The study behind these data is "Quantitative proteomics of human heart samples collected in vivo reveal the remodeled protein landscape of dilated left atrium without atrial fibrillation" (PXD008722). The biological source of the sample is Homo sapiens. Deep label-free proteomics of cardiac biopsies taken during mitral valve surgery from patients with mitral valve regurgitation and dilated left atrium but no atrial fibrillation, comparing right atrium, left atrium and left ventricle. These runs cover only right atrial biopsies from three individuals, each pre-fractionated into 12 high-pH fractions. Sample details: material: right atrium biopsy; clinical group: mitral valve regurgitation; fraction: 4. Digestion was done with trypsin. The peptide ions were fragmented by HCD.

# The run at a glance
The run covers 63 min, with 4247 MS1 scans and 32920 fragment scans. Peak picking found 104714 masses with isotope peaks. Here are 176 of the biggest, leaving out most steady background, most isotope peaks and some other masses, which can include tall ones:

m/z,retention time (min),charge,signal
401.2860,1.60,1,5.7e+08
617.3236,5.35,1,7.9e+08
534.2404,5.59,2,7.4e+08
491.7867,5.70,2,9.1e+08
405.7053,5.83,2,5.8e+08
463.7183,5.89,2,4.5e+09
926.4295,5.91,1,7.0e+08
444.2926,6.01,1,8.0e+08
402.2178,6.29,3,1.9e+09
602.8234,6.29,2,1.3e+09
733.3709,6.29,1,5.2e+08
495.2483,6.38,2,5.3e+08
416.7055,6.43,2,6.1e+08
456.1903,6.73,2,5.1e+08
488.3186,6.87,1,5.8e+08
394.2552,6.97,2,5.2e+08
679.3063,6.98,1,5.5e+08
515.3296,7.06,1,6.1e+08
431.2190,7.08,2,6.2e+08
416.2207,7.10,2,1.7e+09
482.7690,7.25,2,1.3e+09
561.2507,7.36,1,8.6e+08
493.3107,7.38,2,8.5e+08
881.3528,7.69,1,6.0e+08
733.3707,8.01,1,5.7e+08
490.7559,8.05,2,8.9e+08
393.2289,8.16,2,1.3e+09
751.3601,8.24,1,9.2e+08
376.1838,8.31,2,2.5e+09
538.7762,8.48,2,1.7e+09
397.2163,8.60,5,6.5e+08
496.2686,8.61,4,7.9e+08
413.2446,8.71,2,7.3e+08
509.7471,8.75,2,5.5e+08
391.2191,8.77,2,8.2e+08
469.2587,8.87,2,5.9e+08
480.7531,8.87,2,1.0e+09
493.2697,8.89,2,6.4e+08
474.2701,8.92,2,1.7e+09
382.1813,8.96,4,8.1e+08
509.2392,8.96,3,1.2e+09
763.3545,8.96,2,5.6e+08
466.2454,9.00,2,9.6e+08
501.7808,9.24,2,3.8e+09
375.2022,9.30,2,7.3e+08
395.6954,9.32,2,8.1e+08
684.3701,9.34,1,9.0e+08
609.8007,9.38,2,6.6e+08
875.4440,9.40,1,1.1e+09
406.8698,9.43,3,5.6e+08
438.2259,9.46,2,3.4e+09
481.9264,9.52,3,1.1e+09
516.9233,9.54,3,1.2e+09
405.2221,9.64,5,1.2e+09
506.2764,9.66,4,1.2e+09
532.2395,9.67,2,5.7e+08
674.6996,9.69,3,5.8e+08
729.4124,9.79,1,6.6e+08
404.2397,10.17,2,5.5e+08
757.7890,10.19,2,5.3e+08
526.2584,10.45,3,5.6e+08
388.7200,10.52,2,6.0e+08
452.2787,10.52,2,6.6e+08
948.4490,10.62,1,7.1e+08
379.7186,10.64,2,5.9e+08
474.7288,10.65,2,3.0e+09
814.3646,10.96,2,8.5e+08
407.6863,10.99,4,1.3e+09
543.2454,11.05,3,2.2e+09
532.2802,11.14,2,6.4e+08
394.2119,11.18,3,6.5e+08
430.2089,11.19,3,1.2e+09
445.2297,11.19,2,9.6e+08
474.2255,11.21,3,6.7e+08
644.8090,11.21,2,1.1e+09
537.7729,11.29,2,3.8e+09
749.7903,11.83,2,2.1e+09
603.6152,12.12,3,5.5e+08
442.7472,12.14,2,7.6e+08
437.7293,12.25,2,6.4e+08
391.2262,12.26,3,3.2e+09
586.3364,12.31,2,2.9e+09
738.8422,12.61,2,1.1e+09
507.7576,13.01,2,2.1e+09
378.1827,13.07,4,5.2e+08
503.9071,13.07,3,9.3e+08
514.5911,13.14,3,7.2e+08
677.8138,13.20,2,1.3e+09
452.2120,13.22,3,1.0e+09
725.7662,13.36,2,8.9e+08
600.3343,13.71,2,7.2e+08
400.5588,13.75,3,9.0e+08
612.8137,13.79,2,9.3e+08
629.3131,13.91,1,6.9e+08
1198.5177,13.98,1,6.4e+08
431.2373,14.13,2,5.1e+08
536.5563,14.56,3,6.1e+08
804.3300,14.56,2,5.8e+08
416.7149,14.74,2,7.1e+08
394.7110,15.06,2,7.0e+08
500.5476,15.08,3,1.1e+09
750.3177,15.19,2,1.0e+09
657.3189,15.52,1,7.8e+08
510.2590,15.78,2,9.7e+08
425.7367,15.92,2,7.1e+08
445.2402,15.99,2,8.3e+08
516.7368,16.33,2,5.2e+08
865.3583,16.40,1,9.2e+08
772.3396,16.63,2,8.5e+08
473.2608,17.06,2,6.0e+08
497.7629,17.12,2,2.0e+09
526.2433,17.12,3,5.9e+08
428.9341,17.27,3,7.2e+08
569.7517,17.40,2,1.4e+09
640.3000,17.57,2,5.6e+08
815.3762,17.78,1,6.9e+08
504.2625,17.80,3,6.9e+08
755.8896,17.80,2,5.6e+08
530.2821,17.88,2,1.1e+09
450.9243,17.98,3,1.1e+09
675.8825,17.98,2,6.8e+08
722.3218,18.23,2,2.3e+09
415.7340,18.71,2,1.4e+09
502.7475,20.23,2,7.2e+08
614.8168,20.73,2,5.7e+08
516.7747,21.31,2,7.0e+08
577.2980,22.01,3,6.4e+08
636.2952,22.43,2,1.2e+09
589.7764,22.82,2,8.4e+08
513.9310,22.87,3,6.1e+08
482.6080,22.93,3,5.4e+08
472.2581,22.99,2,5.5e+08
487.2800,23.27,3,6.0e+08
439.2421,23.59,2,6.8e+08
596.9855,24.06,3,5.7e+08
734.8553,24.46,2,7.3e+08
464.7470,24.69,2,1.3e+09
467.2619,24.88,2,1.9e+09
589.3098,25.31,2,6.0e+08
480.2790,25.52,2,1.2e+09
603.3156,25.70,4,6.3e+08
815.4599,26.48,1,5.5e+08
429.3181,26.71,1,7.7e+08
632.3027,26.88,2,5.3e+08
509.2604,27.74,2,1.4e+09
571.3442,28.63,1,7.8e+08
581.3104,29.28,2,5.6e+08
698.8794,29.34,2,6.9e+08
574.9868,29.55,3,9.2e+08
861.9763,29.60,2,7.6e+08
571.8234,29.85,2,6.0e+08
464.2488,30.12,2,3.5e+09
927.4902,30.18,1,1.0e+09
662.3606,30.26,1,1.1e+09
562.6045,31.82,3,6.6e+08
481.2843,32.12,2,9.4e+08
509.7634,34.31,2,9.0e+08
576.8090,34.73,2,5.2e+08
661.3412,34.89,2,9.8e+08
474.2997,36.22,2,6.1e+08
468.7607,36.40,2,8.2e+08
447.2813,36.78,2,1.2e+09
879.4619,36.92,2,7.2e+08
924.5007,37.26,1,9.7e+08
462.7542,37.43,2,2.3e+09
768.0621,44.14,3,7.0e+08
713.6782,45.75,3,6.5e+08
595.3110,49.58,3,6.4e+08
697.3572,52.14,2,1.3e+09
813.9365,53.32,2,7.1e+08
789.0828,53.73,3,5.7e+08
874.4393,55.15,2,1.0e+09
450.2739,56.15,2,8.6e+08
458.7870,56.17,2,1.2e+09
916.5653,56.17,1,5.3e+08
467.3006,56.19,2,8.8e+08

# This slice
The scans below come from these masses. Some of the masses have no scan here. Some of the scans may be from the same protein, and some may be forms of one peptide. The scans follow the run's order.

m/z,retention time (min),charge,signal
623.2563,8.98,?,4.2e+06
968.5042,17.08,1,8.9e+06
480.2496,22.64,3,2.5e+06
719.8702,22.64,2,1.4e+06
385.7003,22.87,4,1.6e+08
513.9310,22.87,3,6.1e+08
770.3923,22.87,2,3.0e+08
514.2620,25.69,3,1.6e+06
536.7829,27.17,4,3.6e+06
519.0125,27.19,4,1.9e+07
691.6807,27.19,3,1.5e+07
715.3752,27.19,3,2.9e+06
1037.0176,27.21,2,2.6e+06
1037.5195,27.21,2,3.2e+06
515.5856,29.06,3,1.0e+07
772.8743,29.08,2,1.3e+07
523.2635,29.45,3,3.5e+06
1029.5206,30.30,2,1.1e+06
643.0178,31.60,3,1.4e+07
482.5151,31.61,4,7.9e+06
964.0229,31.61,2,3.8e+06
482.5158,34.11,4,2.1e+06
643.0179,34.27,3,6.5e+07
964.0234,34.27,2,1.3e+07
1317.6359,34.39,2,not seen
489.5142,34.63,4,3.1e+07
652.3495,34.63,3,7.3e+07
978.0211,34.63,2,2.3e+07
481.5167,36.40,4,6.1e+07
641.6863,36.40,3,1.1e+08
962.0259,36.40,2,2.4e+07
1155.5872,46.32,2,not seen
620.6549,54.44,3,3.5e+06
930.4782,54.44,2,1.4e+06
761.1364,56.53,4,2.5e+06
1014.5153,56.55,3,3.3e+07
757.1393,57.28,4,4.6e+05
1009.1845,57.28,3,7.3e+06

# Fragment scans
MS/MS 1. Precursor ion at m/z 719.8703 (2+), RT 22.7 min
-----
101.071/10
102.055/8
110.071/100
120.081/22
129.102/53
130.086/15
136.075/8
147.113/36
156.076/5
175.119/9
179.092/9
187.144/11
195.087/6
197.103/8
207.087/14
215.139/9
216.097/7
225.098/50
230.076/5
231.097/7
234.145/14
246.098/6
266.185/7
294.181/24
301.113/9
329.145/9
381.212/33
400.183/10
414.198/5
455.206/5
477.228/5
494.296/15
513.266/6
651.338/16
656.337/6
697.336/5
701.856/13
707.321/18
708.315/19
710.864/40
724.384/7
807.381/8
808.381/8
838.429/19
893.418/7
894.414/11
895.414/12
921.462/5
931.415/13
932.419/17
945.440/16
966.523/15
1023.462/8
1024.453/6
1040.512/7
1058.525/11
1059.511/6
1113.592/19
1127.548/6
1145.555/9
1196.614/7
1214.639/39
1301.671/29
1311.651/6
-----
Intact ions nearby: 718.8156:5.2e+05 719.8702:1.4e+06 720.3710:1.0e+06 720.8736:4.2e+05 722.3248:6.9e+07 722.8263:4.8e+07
Peaks accounted for: 147.113 [y1], 294.181 [y2], 381.212 [y3], 494.296 [y4], 724.384 [y6], 838.429 [y7], 966.523 [y8], 1113.592 [y9], 1214.639 [y10], 1301.671 [y11], 651.338 [y11(2+)], 225.098 [b2], 945.440 [b8], 1058.525 [b9], 1145.555 [b10], 129.102 [y1-18], 130.086 [y1-17], 207.087 [b2-18], 455.206 [b4-18], 697.336 [b6-18], 1040.512 [b9-18], 1127.548 [b10-18], 197.103 [a2], 710.864 [precursor-18(2+)], 216.097 [internal NT], 231.097 [internal TE], 102.055 [E immonium], 110.071 [H immonium], 120.081 [F immonium]
Likeliest peptide: HSTFKNTEISFK (99%)
Protein: Fatty acid-binding protein, heart (FABP3, P05413)

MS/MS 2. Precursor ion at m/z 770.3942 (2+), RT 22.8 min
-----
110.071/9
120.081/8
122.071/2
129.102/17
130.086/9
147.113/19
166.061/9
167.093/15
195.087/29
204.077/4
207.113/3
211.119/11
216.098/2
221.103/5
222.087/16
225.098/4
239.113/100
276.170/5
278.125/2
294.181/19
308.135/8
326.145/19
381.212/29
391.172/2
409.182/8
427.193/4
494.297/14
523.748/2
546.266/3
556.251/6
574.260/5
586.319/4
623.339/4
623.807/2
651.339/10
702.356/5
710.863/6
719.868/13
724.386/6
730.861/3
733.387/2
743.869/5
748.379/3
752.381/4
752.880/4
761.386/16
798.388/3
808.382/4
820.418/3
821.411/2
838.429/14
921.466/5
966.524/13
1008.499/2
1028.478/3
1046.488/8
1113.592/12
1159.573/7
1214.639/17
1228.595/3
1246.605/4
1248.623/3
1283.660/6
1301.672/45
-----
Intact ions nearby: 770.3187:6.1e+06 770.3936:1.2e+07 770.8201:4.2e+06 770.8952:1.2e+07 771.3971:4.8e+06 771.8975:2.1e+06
Relative to scan 1, this peptide measures about 101.05 Da heavier. Shared peaks include that scan's y4, y6, y7, y8, y9, y10, y11 and y11(2+). Shifted by that mass: that scan's b2 to 326.145 (b3 here), b8 to 1046.488 (b9 here), b9 to 1159.573 (b10 here), b10 to 1246.605 (b11 here).
Peaks accounted for: 147.113 [y1], 294.181 [y2], 381.212 [y3], 494.297 [y4], 623.339 [y5], 724.386 [y6], 838.429 [y7], 966.524 [y8], 1113.592 [y9], 1214.639 [y10], 1301.672 [y11], 651.339 [y11(2+)], 719.868 [y12(2+)], 239.113 [b2], 326.145 [b3], 427.193 [b4], 574.260 [b5], 702.356 [b6], 1046.488 [b9], 523.748 [b9(2+)], 1159.573 [b10], 1246.605 [b11], 623.807 [b11(2+)], 129.102 [y1-18], 130.086 [y1-17], 276.170 [y2-18], 820.418 [y7-18], 1283.660 [y11-18], 710.863 [y12-18(2+)], 221.103 [b2-18], 308.135 [b3-18], 409.182 [b4-18], 556.251 [b5-18], 798.388 [b7-18], 1028.478 [b9-18], 1228.595 [b11-18], 211.119 [a2], 546.266 [a5], 761.386 [precursor-18(2+)], 216.098 [internal NT], 225.098 [internal HS], 110.071 [H immonium], 120.081 [F immonium]
Likeliest peptide: THSTFKNTEISFK (99%)
Protein: Fatty acid-binding protein, heart (FABP3, P05413)

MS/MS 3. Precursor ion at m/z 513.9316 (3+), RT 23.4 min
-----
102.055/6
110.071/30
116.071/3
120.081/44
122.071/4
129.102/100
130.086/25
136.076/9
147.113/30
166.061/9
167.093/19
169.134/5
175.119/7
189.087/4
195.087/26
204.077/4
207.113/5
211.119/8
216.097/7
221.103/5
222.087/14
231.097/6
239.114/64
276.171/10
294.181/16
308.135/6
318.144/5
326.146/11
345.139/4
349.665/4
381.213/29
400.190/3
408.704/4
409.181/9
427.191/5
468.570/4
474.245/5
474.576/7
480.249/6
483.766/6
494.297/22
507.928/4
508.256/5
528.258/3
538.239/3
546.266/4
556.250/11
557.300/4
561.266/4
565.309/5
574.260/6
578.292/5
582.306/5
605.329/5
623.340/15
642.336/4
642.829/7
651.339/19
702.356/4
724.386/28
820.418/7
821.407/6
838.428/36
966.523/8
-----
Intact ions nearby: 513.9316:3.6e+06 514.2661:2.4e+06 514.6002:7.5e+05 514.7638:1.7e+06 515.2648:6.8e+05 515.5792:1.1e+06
Same neutral mass as scan 2, in a different charge state. The peaks in common include scan 2's y2, y3, y4, y5, y6, y7, y8 and y11(2+).
Peaks accounted for: 147.113 [y1], 294.181 [y2], 381.213 [y3], 494.297 [y4], 623.340 [y5], 724.386 [y6], 838.428 [y7], 966.523 [y8], 483.766 [y8(2+)], 557.300 [y9(2+)], 651.339 [y11(2+)], 480.249 [y12(3+)], 239.114 [b2], 326.146 [b3], 427.191 [b4], 574.260 [b5], 702.356 [b6], 408.704 [b7(2+)], 129.102 [y1-18], 130.086 [y1-17], 276.171 [y2-18], 605.329 [y5-18], 820.418 [y7-18], 821.407 [y7-17], 642.336 [y11-18(2+)], 642.829 [y11-17(2+)], 221.103 [b2-18], 308.135 [b3-18], 409.181 [b4-18], 556.250 [b5-18], 400.190 [b7-17(2+)], 211.119 [a2], 546.266 [a5], 507.928 [precursor-18(3+)], 508.256 [precursor-17(3+)], 189.087 [internal ST], 216.097 [internal NT], 231.097 [internal TE], 345.139 [internal NTE], 102.055 [E immonium], 110.071 [H immonium], 120.081 [F immonium]
Likeliest peptide: THSTFKNTEISFK (99%)
Protein: Fatty acid-binding protein, heart (FABP3, P05413)

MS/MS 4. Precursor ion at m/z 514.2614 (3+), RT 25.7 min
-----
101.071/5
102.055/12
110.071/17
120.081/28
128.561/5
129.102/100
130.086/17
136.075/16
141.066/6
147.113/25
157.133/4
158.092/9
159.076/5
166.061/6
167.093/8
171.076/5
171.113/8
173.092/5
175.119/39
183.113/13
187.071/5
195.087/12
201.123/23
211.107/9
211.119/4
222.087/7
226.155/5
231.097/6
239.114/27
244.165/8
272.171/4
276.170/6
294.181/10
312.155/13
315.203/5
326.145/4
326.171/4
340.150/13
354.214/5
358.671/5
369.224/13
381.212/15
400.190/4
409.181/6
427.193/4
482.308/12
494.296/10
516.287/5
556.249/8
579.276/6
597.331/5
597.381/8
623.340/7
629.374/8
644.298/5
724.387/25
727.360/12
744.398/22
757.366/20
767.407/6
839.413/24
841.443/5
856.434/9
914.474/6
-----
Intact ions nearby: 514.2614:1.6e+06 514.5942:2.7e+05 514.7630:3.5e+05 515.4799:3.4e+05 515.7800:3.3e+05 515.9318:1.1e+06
Against scan 2, this peptide measures about 0.99 Da heavier. Shared peaks include that scan's b3, b4, y1, y2, y3, y4, y5 and y6. Moved by the same mass: that scan's y7 to 839.413.
Peaks accounted for: 147.113 [y1], 294.181 [y2], 381.212 [y3], 494.296 [y4], 623.340 [y5], 724.387 [y6], 839.413 [y7], 239.114 [b2], 326.145 [b3], 427.193 [b4], 129.102 [y1-18], 130.086 [y1-17], 276.170 [y2-18], 409.181 [b4-18], 556.249 [b5-18], 400.190 [b7-18(2+)], 211.119 [a2], 102.055 [E immonium], 110.071 [H immonium], 120.081 [F immonium]
Likeliest peptide: THSTFKN(deam)TEISFK (98%)
Protein: Fatty acid-binding protein, heart (FABP3, P05413)

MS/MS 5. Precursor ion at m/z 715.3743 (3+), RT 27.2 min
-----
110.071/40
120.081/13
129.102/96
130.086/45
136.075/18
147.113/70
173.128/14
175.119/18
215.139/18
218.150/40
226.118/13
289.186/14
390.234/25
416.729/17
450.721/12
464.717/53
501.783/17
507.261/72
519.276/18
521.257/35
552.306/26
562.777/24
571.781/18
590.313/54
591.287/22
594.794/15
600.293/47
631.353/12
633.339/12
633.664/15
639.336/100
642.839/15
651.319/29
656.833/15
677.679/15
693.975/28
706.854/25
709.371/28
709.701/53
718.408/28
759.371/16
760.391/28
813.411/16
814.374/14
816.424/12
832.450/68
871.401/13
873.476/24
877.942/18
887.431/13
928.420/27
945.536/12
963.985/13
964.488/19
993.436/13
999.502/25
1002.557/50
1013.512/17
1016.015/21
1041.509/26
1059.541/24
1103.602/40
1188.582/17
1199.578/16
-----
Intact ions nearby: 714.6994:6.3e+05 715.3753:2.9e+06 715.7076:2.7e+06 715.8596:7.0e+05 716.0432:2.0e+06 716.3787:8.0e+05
Peaks accounted for: 147.113 [y1], 218.150 [y2], 289.186 [y3], 390.234 [y4], 519.276 [y5], 590.313 [y6], 718.408 [y7], 832.450 [y8], 416.729 [y8(2+)], 945.536 [y9], 1002.557 [y10], 501.783 [y10(2+)], 1103.602 [y11], 552.306 [y11(2+)], 639.336 [y18(3+)], 1016.015 [y19(2+)], 677.679 [y19(3+)], 651.319 [b5], 871.401 [b7], 928.420 [b8], 464.717 [b8(2+)], 1041.509 [b9], 521.257 [b9(2+)], 571.781 [b10(2+)], 1199.578 [b11], 600.293 [b11(2+)], 656.833 [b12(2+)], 877.942 [b16(2+)], 963.985 [b18(2+)], 999.502 [b19(2+)], 129.102 [y1-18], 130.086 [y1-17], 562.777 [b10-18(2+)], 591.287 [b11-18(2+)], 1013.512 [a9], 709.371 [precursor-18(3+)], 709.701 [precursor-17(3+)], 215.139 [internal LT], 110.071 [H immonium], 136.075 [Y immonium], 964.488 [b18(2+) M+1]
Likeliest peptide: LN(deam)ERHYGGLTGLNKAETAAK (90%)
Protein: Phosphoglycerate mutase 2 (PGAM2, P15259) (or a close relative)

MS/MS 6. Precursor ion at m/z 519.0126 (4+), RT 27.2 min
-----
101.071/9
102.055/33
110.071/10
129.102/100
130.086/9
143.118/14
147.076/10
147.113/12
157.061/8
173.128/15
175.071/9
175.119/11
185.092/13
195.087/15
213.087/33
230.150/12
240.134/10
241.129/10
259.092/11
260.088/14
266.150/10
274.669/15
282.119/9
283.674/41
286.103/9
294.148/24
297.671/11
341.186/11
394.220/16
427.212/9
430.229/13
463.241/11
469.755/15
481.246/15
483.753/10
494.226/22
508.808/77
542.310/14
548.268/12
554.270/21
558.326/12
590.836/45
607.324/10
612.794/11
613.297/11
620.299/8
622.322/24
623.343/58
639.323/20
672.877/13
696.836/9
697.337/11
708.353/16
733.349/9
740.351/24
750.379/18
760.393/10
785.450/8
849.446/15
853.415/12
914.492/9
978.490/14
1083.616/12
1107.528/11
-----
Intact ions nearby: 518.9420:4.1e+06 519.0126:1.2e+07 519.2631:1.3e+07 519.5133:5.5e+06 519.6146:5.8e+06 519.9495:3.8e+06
Peaks accounted for: 147.113 [y1], 294.148 [y2], 494.226 [y4], 622.322 [y5], 750.379 [y6], 849.446 [y7], 978.490 [y8], 1107.528 [y9], 554.270 [y9(2+)], 639.323 [y11(2+)], 696.836 [y12(2+)], 740.351 [y13(2+)], 394.220 [b4], 481.246 [b5], 241.129 [b5(2+)], 297.671 [b6(2+)], 341.186 [b7(2+)], 853.415 [b9], 427.212 [b9(2+)], 483.753 [b10(2+)], 548.268 [b11(2+)], 612.794 [b12(2+)], 129.102 [y1-18], 130.086 [y1-17], 230.150 [y2-64], 430.229 [y4-64], 558.326 [y5-64], 733.349 [y6-17], 785.450 [y7-64], 914.492 [y8-64], 607.324 [y11-64(2+)], 708.353 [y13-64(2+)], 240.134 [b3-17], 463.241 [b5-18], 260.088 [internal SDG], 282.119 [internal GHS], 101.071 [Q immonium], 102.055 [E immonium], 110.071 [H immonium], 613.297 [b12(2+) M+1], 697.337 [y12(2+) M+1]
Likeliest peptide: AKGHSLSDGLEEVQKAEM(ox)K (99%)
Protein: Metaxin-2 (MTX2, O75431)

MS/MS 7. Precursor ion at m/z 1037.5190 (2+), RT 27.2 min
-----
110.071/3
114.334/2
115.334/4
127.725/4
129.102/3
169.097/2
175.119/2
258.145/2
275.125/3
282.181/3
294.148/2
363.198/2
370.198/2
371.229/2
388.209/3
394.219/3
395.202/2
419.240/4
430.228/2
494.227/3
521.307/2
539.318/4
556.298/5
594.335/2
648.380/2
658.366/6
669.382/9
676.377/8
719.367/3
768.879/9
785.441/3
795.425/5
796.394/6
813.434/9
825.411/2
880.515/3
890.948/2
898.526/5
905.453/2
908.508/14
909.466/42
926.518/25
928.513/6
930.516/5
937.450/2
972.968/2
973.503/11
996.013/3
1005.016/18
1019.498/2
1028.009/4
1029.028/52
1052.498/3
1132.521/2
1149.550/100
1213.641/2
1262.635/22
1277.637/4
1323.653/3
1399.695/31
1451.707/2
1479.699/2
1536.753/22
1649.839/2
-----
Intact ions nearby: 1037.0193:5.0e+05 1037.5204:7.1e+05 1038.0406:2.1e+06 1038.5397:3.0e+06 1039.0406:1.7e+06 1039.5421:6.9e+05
Peaks accounted for: 294.148 [y2], 494.227 [y4], 1277.637 [y11], 1479.699 [y13], 937.450 [y17(2+)], 394.219 [b4], 594.335 [b6], 796.394 [b8], 1323.653 [b13], 1451.707 [b14], 129.102 [y1-18], 430.228 [y4-64], 1213.641 [y11-64], 905.453 [y17-64(2+)], 1005.016 [precursor-64(2+)], 1028.009 [precursor-18(2+)], 110.071 [H immonium]
Likeliest peptide: AKGHSLSDGLEEVQKAEM(ox)K via the M+1 peak (90%)
Protein: Metaxin-2 (MTX2, O75431)

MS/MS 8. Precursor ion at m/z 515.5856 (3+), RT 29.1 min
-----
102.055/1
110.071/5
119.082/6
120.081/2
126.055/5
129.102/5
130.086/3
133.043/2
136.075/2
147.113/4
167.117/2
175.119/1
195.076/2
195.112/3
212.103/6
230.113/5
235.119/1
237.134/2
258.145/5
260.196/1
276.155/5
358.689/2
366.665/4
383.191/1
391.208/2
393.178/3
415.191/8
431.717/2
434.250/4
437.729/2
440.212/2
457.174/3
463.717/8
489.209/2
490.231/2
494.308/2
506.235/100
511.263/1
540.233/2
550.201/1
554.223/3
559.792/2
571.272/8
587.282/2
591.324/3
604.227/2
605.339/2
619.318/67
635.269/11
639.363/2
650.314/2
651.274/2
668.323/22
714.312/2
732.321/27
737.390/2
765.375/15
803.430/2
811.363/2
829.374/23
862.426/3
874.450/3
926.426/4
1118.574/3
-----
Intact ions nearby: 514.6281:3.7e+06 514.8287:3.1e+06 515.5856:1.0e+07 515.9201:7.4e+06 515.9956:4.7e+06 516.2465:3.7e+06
Peaks accounted for: 147.113 [y1], 276.155 [y2], 635.269 [y5], 732.321 [y6], 366.665 [y6(2+)], 829.374 [y7], 415.191 [y7(2+)], 926.426 [y8], 463.717 [y8(2+)], 391.208 [b3], 506.235 [b4], 619.318 [b5], 358.689 [b6(2+)], 129.102 [y1-18], 130.086 [y1-17], 258.145 [y2-18], 571.272 [y5-64], 668.323 [y6-64], 714.312 [y6-18], 765.375 [y7-64], 811.363 [y7-18], 383.191 [y7-64(2+)], 862.426 [y8-64], 431.717 [y8-64(2+)], 489.209 [b4-17], 591.324 [a5], 167.117 [internal PP-28], 195.112 [internal PP], 457.174 [internal PPM(ox)D], 554.223 [internal PPPM(ox)D], 102.055 [E immonium], 120.081 [F immonium]
Likeliest peptide: RSFDIPPPPM(ox)DEK (99%)
Protein: Phosphoglycerate mutase 2 (PGAM2, P15259)

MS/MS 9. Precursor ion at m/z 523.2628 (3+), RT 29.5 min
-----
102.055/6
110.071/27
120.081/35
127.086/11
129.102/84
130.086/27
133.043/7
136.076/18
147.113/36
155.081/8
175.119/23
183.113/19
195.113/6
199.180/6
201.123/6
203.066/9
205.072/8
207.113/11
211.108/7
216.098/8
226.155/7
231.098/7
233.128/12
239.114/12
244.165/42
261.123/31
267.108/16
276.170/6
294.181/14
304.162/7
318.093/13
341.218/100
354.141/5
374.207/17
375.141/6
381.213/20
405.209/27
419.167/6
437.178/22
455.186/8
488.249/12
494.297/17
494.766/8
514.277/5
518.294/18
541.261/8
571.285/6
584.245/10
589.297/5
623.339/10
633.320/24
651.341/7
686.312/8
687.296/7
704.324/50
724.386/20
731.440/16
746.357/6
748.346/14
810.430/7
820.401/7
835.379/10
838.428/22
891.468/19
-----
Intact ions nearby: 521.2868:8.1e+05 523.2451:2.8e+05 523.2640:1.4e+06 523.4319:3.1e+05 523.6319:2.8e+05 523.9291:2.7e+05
Relative to scan 2, the neutral mass is about 27.99 Da heavier. The peaks in common include that scan's y1, y2, y3, y4, y5, y6, y7 and y11(2+). Shifted by that mass: scan 2's b2 to 267.108, b3 to 354.141, b4 to 455.186.
Peaks accounted for: 147.113 [y1], 294.181 [y2], 381.213 [y3], 494.297 [y4], 623.339 [y5], 724.386 [y6], 838.428 [y7], 651.341 [y11(2+)], 267.108 [b2], 354.141 [b3], 455.186 [b4], 129.102 [y1-18], 130.086 [y1-17], 276.170 [y2-18], 437.178 [b4-18], 584.245 [b5-18], 102.055 [a1], 239.114 [a2], 110.071 [H immonium], 120.081 [F immonium]
Likeliest peptide: (fo)-THSTFKNTEISFK (80%); T(fo)HSTFKNTEISFK (5%)
Protein: Fatty acid-binding protein, heart (FABP3, P05413)

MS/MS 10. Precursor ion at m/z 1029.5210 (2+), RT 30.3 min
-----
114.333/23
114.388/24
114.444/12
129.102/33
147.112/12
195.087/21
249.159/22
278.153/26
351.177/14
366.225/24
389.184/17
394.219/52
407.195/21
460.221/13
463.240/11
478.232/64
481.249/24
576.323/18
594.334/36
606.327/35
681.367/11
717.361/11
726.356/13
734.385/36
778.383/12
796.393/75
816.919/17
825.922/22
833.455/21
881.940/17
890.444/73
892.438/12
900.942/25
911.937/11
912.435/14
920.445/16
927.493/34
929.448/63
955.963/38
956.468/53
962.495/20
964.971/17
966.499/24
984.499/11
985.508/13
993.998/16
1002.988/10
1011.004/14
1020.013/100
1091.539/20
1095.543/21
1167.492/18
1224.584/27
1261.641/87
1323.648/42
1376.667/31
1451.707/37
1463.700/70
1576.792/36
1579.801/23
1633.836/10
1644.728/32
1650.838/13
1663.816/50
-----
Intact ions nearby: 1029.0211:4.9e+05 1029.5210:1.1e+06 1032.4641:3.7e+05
Peaks accounted for: 147.112 [y1], 278.153 [y2], 407.195 [y3], 478.232 [y4], 606.327 [y5], 734.385 [y6], 833.455 [y7], 962.495 [y8], 1091.539 [y9], 1261.641 [y11], 1376.667 [y12], 1463.700 [y13], 1576.792 [y14], 1663.816 [y15], 900.942 [y16(2+)], 929.448 [y17(2+)], 394.219 [b4], 481.249 [b5], 594.334 [b6], 681.367 [b7], 796.393 [b8], 966.499 [b10], 1095.543 [b11], 1224.584 [b12], 1323.648 [b13], 1451.707 [b14], 726.356 [b14(2+)], 1579.801 [b15], 1650.838 [b16], 825.922 [b16(2+)], 890.444 [b17(2+)], 955.963 [b18(2+)], 129.102 [y1-18], 389.184 [y3-18], 460.221 [y4-18], 717.361 [y6-17], 920.445 [y17-18(2+)], 984.499 [y18-18(2+)], 463.240 [b5-18], 576.323 [b6-18], 778.383 [b8-18], 816.919 [b16-18(2+)], 881.940 [b17-17(2+)], 366.225 [a4], 1020.013 [precursor-18(2+)], 195.087 [internal GH], 956.468 [b18(2+) M+1]
Likeliest peptide: AKGHSLSDGLEEVQKAEMK via the M+1 peak (99%)
Protein: Metaxin-2 (MTX2, O75431)

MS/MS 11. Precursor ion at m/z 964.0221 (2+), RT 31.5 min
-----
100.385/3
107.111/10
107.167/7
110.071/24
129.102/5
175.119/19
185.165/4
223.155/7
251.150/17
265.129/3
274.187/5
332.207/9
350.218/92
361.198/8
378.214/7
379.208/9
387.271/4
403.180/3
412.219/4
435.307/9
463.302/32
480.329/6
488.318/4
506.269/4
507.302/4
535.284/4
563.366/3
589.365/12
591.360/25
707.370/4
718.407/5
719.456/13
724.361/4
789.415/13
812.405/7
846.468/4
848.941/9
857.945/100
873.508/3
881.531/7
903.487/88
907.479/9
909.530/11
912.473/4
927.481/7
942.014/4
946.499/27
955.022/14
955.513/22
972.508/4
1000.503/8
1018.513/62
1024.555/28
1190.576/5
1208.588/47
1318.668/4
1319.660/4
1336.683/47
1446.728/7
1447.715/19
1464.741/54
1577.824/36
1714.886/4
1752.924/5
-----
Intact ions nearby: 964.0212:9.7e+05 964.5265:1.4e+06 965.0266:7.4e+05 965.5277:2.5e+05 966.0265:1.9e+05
Peaks accounted for: 175.119 [y1], 274.187 [y2], 387.271 [y3], 488.318 [y4], 589.365 [y5], 718.407 [y6], 846.468 [y7], 903.487 [y8], 1018.513 [y9], 1208.588 [y10], 1336.683 [y11], 1464.741 [y12], 1577.824 [y13], 789.415 [y13(2+)], 1714.886 [y14], 857.945 [y14(2+)], 907.479 [y15(2+)], 350.218 [b3], 463.302 [b4], 591.360 [b5], 719.456 [b6], 909.530 [b7], 1024.555 [b8], 1752.924 [b15], 1000.503 [y9-18], 1190.576 [y10-18], 1318.668 [y11-18], 1319.660 [y11-17], 1446.728 [y12-18], 1447.715 [y12-17], 724.361 [y12-17(2+)], 848.941 [y14-18(2+)], 332.207 [b3-18], 185.165 [a2], 435.307 [a4], 563.366 [a5], 881.531 [a7], 955.022 [precursor-18(2+)], 955.513 [precursor-17(2+)], 223.155 [internal HL-28], 251.150 [internal HL], 379.208 [internal HLQ], 507.302 [internal HLQK], 110.071 [H immonium]
Likeliest peptide: LVHLQKW(kyn)DGQETTLVR (90%)
Protein: Fatty acid-binding protein, heart (FABP3, P05413)

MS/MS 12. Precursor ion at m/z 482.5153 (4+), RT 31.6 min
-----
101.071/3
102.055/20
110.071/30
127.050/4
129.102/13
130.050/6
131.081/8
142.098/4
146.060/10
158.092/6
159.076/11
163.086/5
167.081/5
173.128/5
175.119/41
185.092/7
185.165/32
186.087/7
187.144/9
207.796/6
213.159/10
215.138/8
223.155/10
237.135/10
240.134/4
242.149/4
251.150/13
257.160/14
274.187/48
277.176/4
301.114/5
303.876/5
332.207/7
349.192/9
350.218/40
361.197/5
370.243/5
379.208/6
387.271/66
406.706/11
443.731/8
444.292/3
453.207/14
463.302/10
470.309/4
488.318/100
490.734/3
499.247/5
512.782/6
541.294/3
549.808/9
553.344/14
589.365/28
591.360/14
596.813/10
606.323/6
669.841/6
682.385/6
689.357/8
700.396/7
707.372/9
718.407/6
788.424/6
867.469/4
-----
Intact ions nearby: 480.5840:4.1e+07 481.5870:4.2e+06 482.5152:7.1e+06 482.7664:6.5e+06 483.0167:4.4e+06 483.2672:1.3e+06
Same neutral mass as scan 11, in a different charge state and at about the same time. The peaks in common include scan 11's b4, b5, y1, y2, y3, y4, y5 and y6.
Peaks accounted for: 175.119 [y1], 274.187 [y2], 387.271 [y3], 488.318 [y4], 589.365 [y5], 718.407 [y6], 213.159 [b2], 350.218 [b3], 463.302 [b4], 591.360 [b5], 512.782 [b8(2+)], 541.294 [b9(2+)], 361.197 [b9(3+)], 669.841 [b11(2+)], 158.092 [y1-17], 257.160 [y2-17], 370.243 [y3-17], 470.309 [y4-18], 700.396 [y6-18], 443.731 [y8-17(2+)], 332.207 [b3-18], 596.813 [b10-17(2+)], 185.165 [a2], 186.087 [internal GQ], 187.144 [internal TL-28], 215.138 [internal TL], 223.155 [internal HL-28], 237.135 [internal VH], 242.149 [internal LQ], 251.150 [internal HL], 301.114 [internal DGQ], 379.208 [internal HLQ], 101.071 [Q immonium], 102.055 [E immonium], 110.071 [H immonium]
Likeliest peptide: LVHLQKW(kyn)DGQETTLVR (85%)
Protein: Fatty acid-binding protein, heart (FABP3, P05413)

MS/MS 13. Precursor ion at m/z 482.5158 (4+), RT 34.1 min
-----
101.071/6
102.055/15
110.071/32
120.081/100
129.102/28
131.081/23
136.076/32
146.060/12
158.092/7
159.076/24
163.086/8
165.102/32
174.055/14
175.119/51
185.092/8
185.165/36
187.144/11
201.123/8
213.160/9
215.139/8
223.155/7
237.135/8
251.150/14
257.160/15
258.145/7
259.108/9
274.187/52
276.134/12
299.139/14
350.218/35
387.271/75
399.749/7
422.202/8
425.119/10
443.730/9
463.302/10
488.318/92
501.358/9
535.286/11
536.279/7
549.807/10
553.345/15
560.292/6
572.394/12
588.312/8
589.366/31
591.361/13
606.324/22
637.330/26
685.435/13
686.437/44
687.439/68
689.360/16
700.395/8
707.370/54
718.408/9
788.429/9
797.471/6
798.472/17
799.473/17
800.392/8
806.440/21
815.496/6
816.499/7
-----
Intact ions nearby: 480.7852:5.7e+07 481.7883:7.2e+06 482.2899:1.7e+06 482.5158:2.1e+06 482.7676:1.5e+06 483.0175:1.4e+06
The same precursor as scan 12, but 3 min later. The peaks in common include that scan's b4, b5, y1, y2, y3, y4, y5 and y6.
Peaks accounted for: 175.119 [y1], 274.187 [y2], 387.271 [y3], 488.318 [y4], 589.366 [y5], 718.408 [y6], 213.160 [b2], 350.218 [b3], 463.302 [b4], 591.361 [b5], 158.092 [y1-17], 257.160 [y2-17], 700.395 [y6-18], 443.730 [y8-17(2+)], 185.165 [a2], 101.071 [Q immonium], 102.055 [E immonium], 110.071 [H immonium]
Likeliest peptide: LVHLQKW(kyn)DGQETTLVR (80%)
Protein: Fatty acid-binding protein, heart (FABP3, P05413), if the peptide is right

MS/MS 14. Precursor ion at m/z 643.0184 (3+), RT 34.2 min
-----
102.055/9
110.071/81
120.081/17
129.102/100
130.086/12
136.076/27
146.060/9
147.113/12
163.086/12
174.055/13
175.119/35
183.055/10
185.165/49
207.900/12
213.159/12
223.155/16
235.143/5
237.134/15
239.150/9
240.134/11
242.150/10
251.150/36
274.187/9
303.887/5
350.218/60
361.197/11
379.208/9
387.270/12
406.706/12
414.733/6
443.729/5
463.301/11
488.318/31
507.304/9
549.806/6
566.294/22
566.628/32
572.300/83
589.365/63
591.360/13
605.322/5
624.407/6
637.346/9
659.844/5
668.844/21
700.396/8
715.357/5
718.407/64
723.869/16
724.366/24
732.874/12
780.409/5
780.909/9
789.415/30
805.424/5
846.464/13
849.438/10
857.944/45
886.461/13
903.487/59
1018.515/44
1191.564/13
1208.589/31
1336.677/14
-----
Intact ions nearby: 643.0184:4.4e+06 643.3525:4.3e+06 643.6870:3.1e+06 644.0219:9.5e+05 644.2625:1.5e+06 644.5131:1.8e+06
The same neutral mass as scan 12, at another charge, but 3 min later. The peaks in common include scan 12's b4, b5, y1, y2, y3, y4, y5 and y6.
Peaks accounted for: 175.119 [y1], 274.187 [y2], 387.270 [y3], 488.318 [y4], 589.365 [y5], 718.407 [y6], 846.464 [y7], 903.487 [y8], 1018.515 [y9], 1208.589 [y10], 1336.677 [y11], 668.844 [y11(2+)], 732.874 [y12(2+)], 789.415 [y13(2+)], 857.944 [y14(2+)], 572.300 [y14(3+)], 213.159 [b2], 350.218 [b3], 463.301 [b4], 591.360 [b5], 605.322 [b10(2+)], 700.396 [y6-18], 414.733 [y7-18(2+)], 886.461 [y8-17], 1191.564 [y10-17], 659.844 [y11-18(2+)], 723.869 [y12-18(2+)], 724.366 [y12-17(2+)], 780.409 [y13-18(2+)], 780.909 [y13-17(2+)], 849.438 [y14-17(2+)], 185.165 [a2], 637.346 [precursor-17(3+)], 223.155 [internal HL-28], 237.134 [internal VH], 242.150 [internal LQ], 251.150 [internal HL], 379.208 [internal HLQ], 507.304 [internal HLQK], 102.055 [E immonium], 110.071 [H immonium]
Likeliest peptide: LVHLQKW(kyn)DGQETTLVR (90%)
Protein: Fatty acid-binding protein, heart (FABP3, P05413)

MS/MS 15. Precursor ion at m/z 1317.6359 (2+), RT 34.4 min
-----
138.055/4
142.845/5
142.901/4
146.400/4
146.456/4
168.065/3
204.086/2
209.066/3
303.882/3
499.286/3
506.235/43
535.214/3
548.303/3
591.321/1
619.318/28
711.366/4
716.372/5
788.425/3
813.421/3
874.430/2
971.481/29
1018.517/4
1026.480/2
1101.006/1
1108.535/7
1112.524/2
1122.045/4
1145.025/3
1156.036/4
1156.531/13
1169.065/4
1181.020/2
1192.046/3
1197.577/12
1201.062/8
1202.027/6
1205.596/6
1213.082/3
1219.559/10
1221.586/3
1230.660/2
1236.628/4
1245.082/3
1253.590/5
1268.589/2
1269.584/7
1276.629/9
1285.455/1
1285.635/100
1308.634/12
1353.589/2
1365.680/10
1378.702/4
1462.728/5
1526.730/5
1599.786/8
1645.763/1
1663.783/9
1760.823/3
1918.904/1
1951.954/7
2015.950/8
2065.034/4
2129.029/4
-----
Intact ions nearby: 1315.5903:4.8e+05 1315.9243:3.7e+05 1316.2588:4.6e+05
Compared with scan 8, the neutral mass is about 1089.52 Da heavier. Shared peaks include that scan's b4 and b5. Shifted by that mass: that scan's y1 to 1236.628 (y10 here), y2 to 1365.680 (y11 here), y7 to 1918.904 (y16 here), y8 to 2015.950 (y17 here).
Peaks accounted for: 548.303 [y5], 711.366 [y6], 874.430 [y7], 971.481 [y8], 1108.535 [y9], 1236.628 [y10], 1365.680 [y11], 1918.904 [y16], 2015.950 [y17], 2129.029 [y18], 506.235 [b4], 619.318 [b5], 716.372 [b6], 813.421 [b7], 1269.584 [b11], 1526.730 [b13], 1663.783 [b14], 1760.823 [b15], 1101.006 [b18(2+)], 1201.062 [b20(2+)], 1951.954 [y17-64], 2065.034 [y18-64], 1205.596 [b11-64], 1462.728 [b13-64], 1599.786 [b14-64], 1645.763 [b14-18], 1192.046 [b20-18(2+)], 591.321 [a5], 1285.635 [precursor-64(2+)], 1308.634 [precursor-18(2+)]
Likeliest peptide: RSFDIPPPPM(ox)DEKHPYYNSISK (99%)
Protein: Phosphoglycerate mutase 2 (PGAM2, P15259)

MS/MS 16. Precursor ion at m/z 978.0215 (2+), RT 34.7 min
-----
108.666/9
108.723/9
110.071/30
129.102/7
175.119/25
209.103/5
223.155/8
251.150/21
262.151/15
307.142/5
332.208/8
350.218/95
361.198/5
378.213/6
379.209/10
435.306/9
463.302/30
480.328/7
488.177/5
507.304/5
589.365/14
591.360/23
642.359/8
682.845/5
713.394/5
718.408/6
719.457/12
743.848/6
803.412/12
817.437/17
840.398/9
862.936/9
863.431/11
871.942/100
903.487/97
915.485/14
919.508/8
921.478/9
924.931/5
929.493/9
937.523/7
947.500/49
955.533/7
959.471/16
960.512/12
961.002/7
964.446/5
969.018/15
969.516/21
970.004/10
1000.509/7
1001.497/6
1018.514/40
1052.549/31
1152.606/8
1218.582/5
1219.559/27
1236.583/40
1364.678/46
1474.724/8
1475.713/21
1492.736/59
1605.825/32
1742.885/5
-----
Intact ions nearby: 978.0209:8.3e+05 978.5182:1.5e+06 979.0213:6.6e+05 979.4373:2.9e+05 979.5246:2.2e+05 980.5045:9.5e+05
Against scan 14, this peptide measures about 28.00 Da heavier. The peaks in common include scan 14's b3, b4, b5, y1, y5, y6, y8 and y9. Moved by the same mass, divided by the ion's charge: that scan's y10 to 1236.583, y11 to 1364.678, y11(2+) to 682.845, y13(2+) to 803.412, y14(2+) to 871.942.
Peaks accounted for: 175.119 [y1], 589.365 [y5], 718.408 [y6], 903.487 [y8], 1018.514 [y9], 1236.583 [y10], 1364.678 [y11], 682.845 [y11(2+)], 1492.736 [y12], 1605.825 [y13], 803.412 [y13(2+)], 1742.885 [y14], 871.942 [y14(2+)], 921.478 [y15(2+)], 350.218 [b3], 463.302 [b4], 591.360 [b5], 719.457 [b6], 937.523 [b7], 1052.549 [b8], 1000.509 [y9-18], 1001.497 [y9-17], 1218.582 [y10-18], 1219.559 [y10-17], 1474.724 [y12-18], 1475.713 [y12-17], 862.936 [y14-18(2+)], 863.431 [y14-17(2+)], 332.208 [b3-18], 919.508 [b7-18], 435.306 [a4], 969.018 [precursor-18(2+)], 223.155 [internal HL-28], 251.150 [internal HL], 379.209 [internal HLQ], 507.304 [internal HLQK], 110.071 [H immonium], 969.516 [precursor-18(2+) M+1]
Likeliest peptide: LVHLQKW(diox)DGQETTLVR (90%)
Protein: Fatty acid-binding protein, heart (FABP3, P05413)

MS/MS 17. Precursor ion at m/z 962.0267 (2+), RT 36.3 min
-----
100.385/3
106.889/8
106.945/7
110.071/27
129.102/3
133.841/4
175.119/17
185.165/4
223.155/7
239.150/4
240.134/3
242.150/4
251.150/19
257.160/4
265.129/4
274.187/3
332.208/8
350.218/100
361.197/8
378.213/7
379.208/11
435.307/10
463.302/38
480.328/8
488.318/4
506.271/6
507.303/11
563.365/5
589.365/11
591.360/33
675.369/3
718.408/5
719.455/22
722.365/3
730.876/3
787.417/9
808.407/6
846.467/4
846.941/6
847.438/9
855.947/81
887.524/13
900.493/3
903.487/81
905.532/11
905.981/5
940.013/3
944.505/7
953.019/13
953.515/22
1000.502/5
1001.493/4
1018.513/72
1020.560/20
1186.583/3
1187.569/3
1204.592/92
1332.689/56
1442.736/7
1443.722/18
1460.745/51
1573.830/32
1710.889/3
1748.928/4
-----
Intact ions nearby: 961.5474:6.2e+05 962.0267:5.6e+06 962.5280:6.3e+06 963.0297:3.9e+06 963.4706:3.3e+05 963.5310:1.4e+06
Relative to scan 11, this peptide measures about 3.99 Da lighter. Shared peaks include scan 11's y1, y2, y4, y5, y6, y7, y8 and y9. Moved by the same mass: that scan's b7 to 905.532, b8 to 1020.560, b15 to 1748.928, y10 to 1204.592, y11 to 1332.689.
Peaks accounted for: 175.119 [y1], 274.187 [y2], 488.318 [y4], 589.365 [y5], 718.408 [y6], 846.467 [y7], 903.487 [y8], 1018.513 [y9], 1204.592 [y10], 1332.689 [y11], 1460.745 [y12], 730.876 [y12(2+)], 1573.830 [y13], 787.417 [y13(2+)], 1710.889 [y14], 855.947 [y14(2+)], 350.218 [b3], 463.302 [b4], 591.360 [b5], 719.455 [b6], 905.532 [b7], 1020.560 [b8], 1748.928 [b15], 257.160 [y2-17], 1000.502 [y9-18], 1001.493 [y9-17], 1186.583 [y10-18], 1187.569 [y10-17], 1442.736 [y12-18], 1443.722 [y12-17], 722.365 [y12-17(2+)], 846.941 [y14-18(2+)], 847.438 [y14-17(2+)], 332.208 [b3-18], 887.524 [b7-18], 185.165 [a2], 435.307 [a4], 563.365 [a5], 953.019 [precursor-18(2+)], 953.515 [precursor-17(2+)], 223.155 [internal HL-28], 242.150 [internal LQ], 251.150 [internal HL], 379.208 [internal HLQ], 507.303 [internal HLQK], 110.071 [H immonium]
Likeliest peptide: LVHLQKWDGQETTLVR (99%)
Protein: Fatty acid-binding protein, heart (FABP3, P05413)

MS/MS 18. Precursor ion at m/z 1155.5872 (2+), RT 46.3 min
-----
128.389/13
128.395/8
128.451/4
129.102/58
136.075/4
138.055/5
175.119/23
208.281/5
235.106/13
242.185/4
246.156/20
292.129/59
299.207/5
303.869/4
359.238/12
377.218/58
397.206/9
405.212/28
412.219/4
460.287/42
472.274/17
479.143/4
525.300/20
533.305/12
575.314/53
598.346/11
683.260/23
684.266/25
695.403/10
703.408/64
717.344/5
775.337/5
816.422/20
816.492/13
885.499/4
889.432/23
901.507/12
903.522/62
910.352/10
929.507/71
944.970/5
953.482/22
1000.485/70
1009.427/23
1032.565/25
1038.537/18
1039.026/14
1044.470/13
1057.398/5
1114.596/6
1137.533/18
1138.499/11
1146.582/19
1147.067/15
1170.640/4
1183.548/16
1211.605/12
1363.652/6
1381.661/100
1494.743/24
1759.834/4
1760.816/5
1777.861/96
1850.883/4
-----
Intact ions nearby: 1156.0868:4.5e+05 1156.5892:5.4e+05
Peaks accounted for: 175.119 [y1], 246.156 [y2], 359.238 [y3], 460.287 [y4], 575.314 [y5], 703.408 [y6], 816.492 [y7], 903.522 [y8], 1032.565 [y9], 1381.661 [y12], 1494.743 [y13], 1777.861 [y16], 889.432 [y16(2+)], 953.482 [y17(2+)], 1038.537 [y19(2+)], 235.106 [b2], 292.129 [b3], 405.212 [b4], 533.305 [b5], 816.422 [b8], 929.507 [b9], 1850.883 [b17], 1363.652 [y12-18], 1759.834 [y16-18], 944.970 [y17-17(2+)], 377.218 [a4], 901.507 [a9], 1146.582 [precursor-18(2+)], 1147.067 [precursor-17(2+)], 242.185 [internal LK], 299.207 [internal GLK], 397.206 [internal PGEL], 412.219 [internal KPGE], 479.143 [internal PTC(triox)E], 136.075 [Y immonium]
Likeliest peptide: YAGLKPGELPTC(triox)ESLKDTIAR (90%)
Protein: Phosphoglycerate mutase 2 (PGAM2, P15259)

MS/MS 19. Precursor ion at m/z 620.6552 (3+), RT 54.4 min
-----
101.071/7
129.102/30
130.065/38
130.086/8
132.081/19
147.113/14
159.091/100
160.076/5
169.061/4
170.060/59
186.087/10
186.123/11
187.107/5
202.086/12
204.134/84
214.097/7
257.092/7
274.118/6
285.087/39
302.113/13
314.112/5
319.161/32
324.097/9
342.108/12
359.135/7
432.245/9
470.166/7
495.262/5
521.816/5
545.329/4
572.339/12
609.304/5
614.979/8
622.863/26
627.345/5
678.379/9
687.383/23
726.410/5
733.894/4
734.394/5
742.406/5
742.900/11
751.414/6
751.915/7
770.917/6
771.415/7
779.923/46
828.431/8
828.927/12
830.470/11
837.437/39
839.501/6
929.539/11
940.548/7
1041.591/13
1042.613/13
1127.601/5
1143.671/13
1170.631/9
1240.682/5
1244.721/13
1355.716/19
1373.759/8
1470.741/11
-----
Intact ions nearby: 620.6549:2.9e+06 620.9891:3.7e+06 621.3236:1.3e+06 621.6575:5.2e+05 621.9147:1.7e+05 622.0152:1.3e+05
Peaks accounted for: 147.113 [y1], 204.134 [y2], 319.161 [y3], 432.245 [y4], 545.329 [y5], 830.470 [y7], 929.539 [y8], 521.816 [y9(2+)], 1143.671 [y10], 572.339 [y10(2+)], 1244.721 [y11], 622.863 [y11(2+)], 1373.759 [y12], 687.383 [y12(2+)], 751.414 [y13(2+)], 779.923 [y14(2+)], 837.437 [y15(2+)], 302.113 [b2], 359.135 [b3], 129.102 [y1-18], 130.086 [y1-17], 186.123 [y2-18], 187.107 [y2-17], 678.379 [y12-18(2+)], 742.406 [y13-18(2+)], 742.900 [y13-17(2+)], 770.917 [y14-18(2+)], 828.431 [y15-18(2+)], 470.166 [b4-17], 274.118 [a2], 614.979 [precursor-17(3+)], 186.087 [internal GQ], 101.071 [Q immonium], 159.091 [W immonium], 751.915 [y13(2+) M+1], 771.415 [y14-18(2+) M+1], 828.927 [y15-18(2+) M+1]
Likeliest peptide: WDGQETTLVRELIDGK (99%)
Protein: Fatty acid-binding protein, heart (FABP3, P05413)

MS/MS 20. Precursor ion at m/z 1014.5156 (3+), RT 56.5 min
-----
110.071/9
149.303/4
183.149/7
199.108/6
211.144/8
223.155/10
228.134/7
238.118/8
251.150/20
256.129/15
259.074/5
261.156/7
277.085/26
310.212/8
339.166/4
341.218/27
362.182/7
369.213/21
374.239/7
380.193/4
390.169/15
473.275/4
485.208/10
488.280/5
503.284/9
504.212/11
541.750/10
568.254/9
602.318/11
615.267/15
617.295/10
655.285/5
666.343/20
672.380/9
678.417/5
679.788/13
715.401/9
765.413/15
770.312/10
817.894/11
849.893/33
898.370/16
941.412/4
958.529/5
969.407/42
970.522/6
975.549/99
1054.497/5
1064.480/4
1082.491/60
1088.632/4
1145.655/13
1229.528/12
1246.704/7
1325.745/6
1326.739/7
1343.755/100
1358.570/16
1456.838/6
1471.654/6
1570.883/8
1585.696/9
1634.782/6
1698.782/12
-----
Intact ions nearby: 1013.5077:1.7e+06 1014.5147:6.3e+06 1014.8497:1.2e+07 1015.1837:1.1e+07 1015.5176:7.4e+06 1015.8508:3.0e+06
Peaks accounted for: 261.156 [y2], 374.239 [y3], 503.284 [y4], 666.343 [y5], 765.413 [y6], 975.549 [y8], 488.280 [y8(2+)], 1088.632 [y9], 1145.655 [y10], 1246.704 [y11], 1343.755 [y12], 672.380 [y12(2+)], 1456.838 [y13], 1570.883 [y14], 251.150 [b2], 380.193 [b3], 568.254 [b5], 655.285 [b6], 770.312 [b7], 898.370 [b8], 969.407 [b9], 485.208 [b9(2+)], 1082.491 [b10], 541.750 [b10(2+)], 1229.528 [b11], 615.267 [b11(2+)], 1358.570 [b12], 679.788 [b12(2+)], 1471.654 [b13], 1585.696 [b14], 1698.782 [b15], 849.893 [b15(2+)], 958.529 [y8-17], 1325.745 [y12-18], 1326.739 [y12-17], 362.182 [b3-18], 1064.480 [b10-18], 1634.782 [b15-64], 223.155 [a2], 941.412 [a9], 1054.497 [a10], 183.149 [internal LP-28], 199.108 [internal PT], 211.144 [internal LP], 228.134 [internal LN], 238.118 [internal PTG-18], 256.129 [internal PTG], 259.074 [internal M(ox)E-18], 277.085 [internal M(ox)E], 310.212 [internal PIV], 341.218 [internal LNL], 369.213 [internal LPTG], 390.169 [internal IM(ox)E], 473.275 [internal PIVY], 504.212 [internal M(ox)ELN], 602.318 [internal PIVYE], 715.401 [internal PIVYEL], 110.071 [H immonium]
Likeliest peptide: HLEGMSDQAIM(ox)ELNLPTGIPIVYELNK (99%)
Protein: Phosphoglycerate mutase 2 (PGAM2, P15259)

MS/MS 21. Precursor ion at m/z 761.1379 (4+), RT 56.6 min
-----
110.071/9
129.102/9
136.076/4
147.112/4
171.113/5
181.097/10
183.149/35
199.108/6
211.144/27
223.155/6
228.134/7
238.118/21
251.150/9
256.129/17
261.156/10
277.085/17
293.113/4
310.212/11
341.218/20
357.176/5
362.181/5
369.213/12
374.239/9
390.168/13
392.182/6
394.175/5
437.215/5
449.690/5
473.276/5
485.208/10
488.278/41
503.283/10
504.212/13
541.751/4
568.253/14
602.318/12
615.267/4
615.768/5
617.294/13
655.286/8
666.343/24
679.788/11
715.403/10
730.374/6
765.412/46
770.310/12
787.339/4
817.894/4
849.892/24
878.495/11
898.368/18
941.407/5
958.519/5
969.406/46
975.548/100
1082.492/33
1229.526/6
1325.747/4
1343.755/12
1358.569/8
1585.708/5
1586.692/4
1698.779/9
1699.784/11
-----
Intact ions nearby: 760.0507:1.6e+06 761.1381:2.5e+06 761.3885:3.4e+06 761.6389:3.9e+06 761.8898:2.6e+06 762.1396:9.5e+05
The same neutral mass as scan 20, at another charge and at about the same time. The peaks in common include that scan's y2, y3, y4, y5, y6, y8, y8(2+) and y12.
Peaks accounted for: 147.112 [y1], 261.156 [y2], 374.239 [y3], 503.283 [y4], 666.343 [y5], 765.412 [y6], 878.495 [y7], 975.548 [y8], 488.278 [y8(2+)], 1343.755 [y12], 251.150 [b2], 437.215 [b4], 568.253 [b5], 655.286 [b6], 770.310 [b7], 898.368 [b8], 449.690 [b8(2+)], 969.406 [b9], 485.208 [b9(2+)], 1082.492 [b10], 541.751 [b10(2+)], 1229.526 [b11], 615.267 [b11(2+)], 1358.569 [b12], 679.788 [b12(2+)], 1585.708 [b14], 1698.779 [b15], 849.892 [b15(2+)], 129.102 [y1-18], 958.519 [y8-17], 1325.747 [y12-18], 362.181 [b3-18], 223.155 [a2], 941.407 [a9], 171.113 [internal GI], 181.097 [internal PT-18], 183.149 [internal LP-28], 199.108 [internal PT], 211.144 [internal LP], 228.134 [internal LN], 238.118 [internal PTG-18], 256.129 [internal PTG], 277.085 [internal M(ox)E], 293.113 [internal YE], 310.212 [internal PIV], 341.218 [internal LNL], 357.176 [internal ELN], 369.213 [internal LPTG], 390.168 [internal IM(ox)E], 392.182 [internal VYE], 473.276 [internal PIVY], 504.212 [internal M(ox)ELN], 602.318 [internal PIVYE], 715.403 [internal PIVYEL], 110.071 [H immonium], 136.076 [Y immonium], 615.768 [b11(2+) M+1], 1699.784 [b15 M+1]
Likeliest peptide: HLEGMSDQAIM(ox)ELNLPTGIPIVYELNK (99%)
Protein: Phosphoglycerate mutase 2 (PGAM2, P15259)

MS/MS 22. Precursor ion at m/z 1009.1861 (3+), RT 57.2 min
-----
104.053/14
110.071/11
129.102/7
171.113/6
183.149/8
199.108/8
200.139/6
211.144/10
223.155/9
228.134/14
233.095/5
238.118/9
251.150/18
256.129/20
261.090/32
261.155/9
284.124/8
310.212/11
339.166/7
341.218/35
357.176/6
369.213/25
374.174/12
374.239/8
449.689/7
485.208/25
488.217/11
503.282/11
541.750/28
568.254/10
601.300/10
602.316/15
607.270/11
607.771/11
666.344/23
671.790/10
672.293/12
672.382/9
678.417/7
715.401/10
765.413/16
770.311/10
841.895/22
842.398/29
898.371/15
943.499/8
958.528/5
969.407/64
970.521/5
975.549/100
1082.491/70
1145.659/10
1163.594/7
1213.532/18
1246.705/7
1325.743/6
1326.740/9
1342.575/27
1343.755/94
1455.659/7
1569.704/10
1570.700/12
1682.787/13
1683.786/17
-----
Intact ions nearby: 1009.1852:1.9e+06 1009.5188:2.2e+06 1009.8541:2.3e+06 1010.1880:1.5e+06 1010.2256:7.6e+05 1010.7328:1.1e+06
Against scan 21, the neutral mass is about 15.99 Da lighter. Shared peaks include that scan's b10(2+), y2, y3, y4, y5, y6, y8 and y12. Moved by the same mass, divided by the ion's charge: that scan's b11 to 1213.532, b11(2+) to 607.270, b12 to 1342.575, b12(2+) to 671.790, b14 to 1569.704.
Peaks accounted for: 261.155 [y2], 374.239 [y3], 503.282 [y4], 666.344 [y5], 765.413 [y6], 975.549 [y8], 1145.659 [y10], 1246.705 [y11], 1343.755 [y12], 672.382 [y12(2+)], 251.150 [b2], 568.254 [b5], 770.311 [b7], 898.371 [b8], 449.689 [b8(2+)], 969.407 [b9], 485.208 [b9(2+)], 1082.491 [b10], 541.750 [b10(2+)], 1213.532 [b11], 607.270 [b11(2+)], 1342.575 [b12], 671.790 [b12(2+)], 1455.659 [b13], 1569.704 [b14], 1682.787 [b15], 841.895 [b15(2+)], 129.102 [y1-18], 958.528 [y8-17], 1325.743 [y12-18], 1326.740 [y12-17], 223.155 [a2], 171.113 [internal GI], 183.149 [internal LP-28], 199.108 [internal PT], 200.139 [internal LN-28], 211.144 [internal LP], 228.134 [internal LN], 233.095 [internal ME-28], 238.118 [internal PTG-18], 256.129 [internal PTG], 261.090 [internal ME], 310.212 [internal PIV], 339.166 [internal ELN-18], 341.218 [internal LNL], 357.176 [internal ELN], 369.213 [internal LPTG], 374.174 [internal IME], 488.217 [internal MELN], 602.316 [internal PIVYE], 715.401 [internal PIVYEL], 104.053 [M immonium], 110.071 [H immonium], 607.771 [b11(2+) M+1], 672.293 [b12(2+) M+1], 842.398 [b15(2+) M+1], 1570.700 [b14 M+1], 1683.786 [b15 M+1]
Likeliest peptide: HLEGMSDQAIMELNLPTGIPIVYELNK (99%)
Protein: Phosphoglycerate mutase 2 (PGAM2, P15259)

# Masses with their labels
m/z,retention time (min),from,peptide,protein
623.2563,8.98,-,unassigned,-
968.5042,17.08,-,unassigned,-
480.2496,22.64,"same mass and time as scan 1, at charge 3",HSTFKNTEISFK,FABP3
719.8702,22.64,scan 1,HSTFKNTEISFK,FABP3
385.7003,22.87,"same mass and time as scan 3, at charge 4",THSTFKNTEISFK,FABP3
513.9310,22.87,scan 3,THSTFKNTEISFK,FABP3
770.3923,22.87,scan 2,THSTFKNTEISFK,FABP3
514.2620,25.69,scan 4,THSTFKN(deam)TEISFK,FABP3
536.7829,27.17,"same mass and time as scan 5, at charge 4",LN(deam)ERHYGGLTGLNKAETAAK,PGAM2 (or a close relative)
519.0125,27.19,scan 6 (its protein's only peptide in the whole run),AKGHSLSDGLEEVQKAEM(ox)K,MTX2 (rests on one peptide)
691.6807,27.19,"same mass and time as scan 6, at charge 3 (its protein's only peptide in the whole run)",AKGHSLSDGLEEVQKAEM(ox)K,MTX2 (rests on one peptide)
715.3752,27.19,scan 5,LN(deam)ERHYGGLTGLNKAETAAK,PGAM2 (or a close relative)
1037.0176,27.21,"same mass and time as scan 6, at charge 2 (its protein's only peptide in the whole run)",AKGHSLSDGLEEVQKAEM(ox)K,MTX2 (rests on one peptide)
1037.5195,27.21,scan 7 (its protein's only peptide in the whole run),AKGHSLSDGLEEVQKAEM(ox)K via the M+1 peak,MTX2 (rests on one peptide)
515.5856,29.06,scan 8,RSFDIPPPPM(ox)DEK,PGAM2
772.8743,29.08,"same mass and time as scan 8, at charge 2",RSFDIPPPPM(ox)DEK,PGAM2
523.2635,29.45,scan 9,(fo)-THSTFKNTEISFK (site uncertain),FABP3
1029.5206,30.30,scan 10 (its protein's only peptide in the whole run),AKGHSLSDGLEEVQKAEMK via the M+1 peak,MTX2 (rests on one peptide)
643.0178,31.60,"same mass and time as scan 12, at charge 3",LVHLQKW(kyn)DGQETTLVR,FABP3
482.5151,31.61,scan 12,LVHLQKW(kyn)DGQETTLVR,FABP3
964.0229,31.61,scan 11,LVHLQKW(kyn)DGQETTLVR,FABP3
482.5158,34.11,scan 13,LVHLQKW(kyn)DGQETTLVR (uncertain),"FABP3, if the peptide is right"
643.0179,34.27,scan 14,LVHLQKW(kyn)DGQETTLVR,FABP3
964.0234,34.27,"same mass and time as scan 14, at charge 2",LVHLQKW(kyn)DGQETTLVR,FABP3
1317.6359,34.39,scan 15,RSFDIPPPPM(ox)DEKHPYYNSISK,PGAM2
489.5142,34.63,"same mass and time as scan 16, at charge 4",LVHLQKW(diox)DGQETTLVR,FABP3
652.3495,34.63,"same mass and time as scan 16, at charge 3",LVHLQKW(diox)DGQETTLVR,FABP3
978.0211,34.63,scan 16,LVHLQKW(diox)DGQETTLVR,FABP3
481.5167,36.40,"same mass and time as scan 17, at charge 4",LVHLQKWDGQETTLVR,FABP3
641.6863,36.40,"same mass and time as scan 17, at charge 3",LVHLQKWDGQETTLVR,FABP3
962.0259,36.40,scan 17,LVHLQKWDGQETTLVR,FABP3
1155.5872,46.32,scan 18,YAGLKPGELPTC(triox)ESLKDTIAR,PGAM2
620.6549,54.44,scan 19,WDGQETTLVRELIDGK,FABP3
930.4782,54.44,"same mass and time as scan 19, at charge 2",WDGQETTLVRELIDGK,FABP3
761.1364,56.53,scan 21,HLEGMSDQAIM(ox)ELNLPTGIPIVYELNK,PGAM2
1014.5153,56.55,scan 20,HLEGMSDQAIM(ox)ELNLPTGIPIVYELNK,PGAM2
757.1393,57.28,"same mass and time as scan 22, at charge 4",HLEGMSDQAIMELNLPTGIPIVYELNK,PGAM2
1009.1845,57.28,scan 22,HLEGMSDQAIMELNLPTGIPIVYELNK,PGAM2

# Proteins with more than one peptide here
- Scans 1, 2, 3, 4, 9, 11, 12, 14, 16, 17 and 19: 4 peptides of Fatty acid-binding protein, heart (FABP3, P05413). These scans cover residues 54-66 and 92-113 of its 133 residues. Scan 13 may belong here too.
- Scans 5, 8, 15, 18, 20, 21 and 22: 5 peptides of Phosphoglycerate mutase 2 (PGAM2, P15259). These scans cover residues 87-106, 117-138, 142-162 and 196-222 of its 253 residues. 1 of the peptides could also come from a close relative.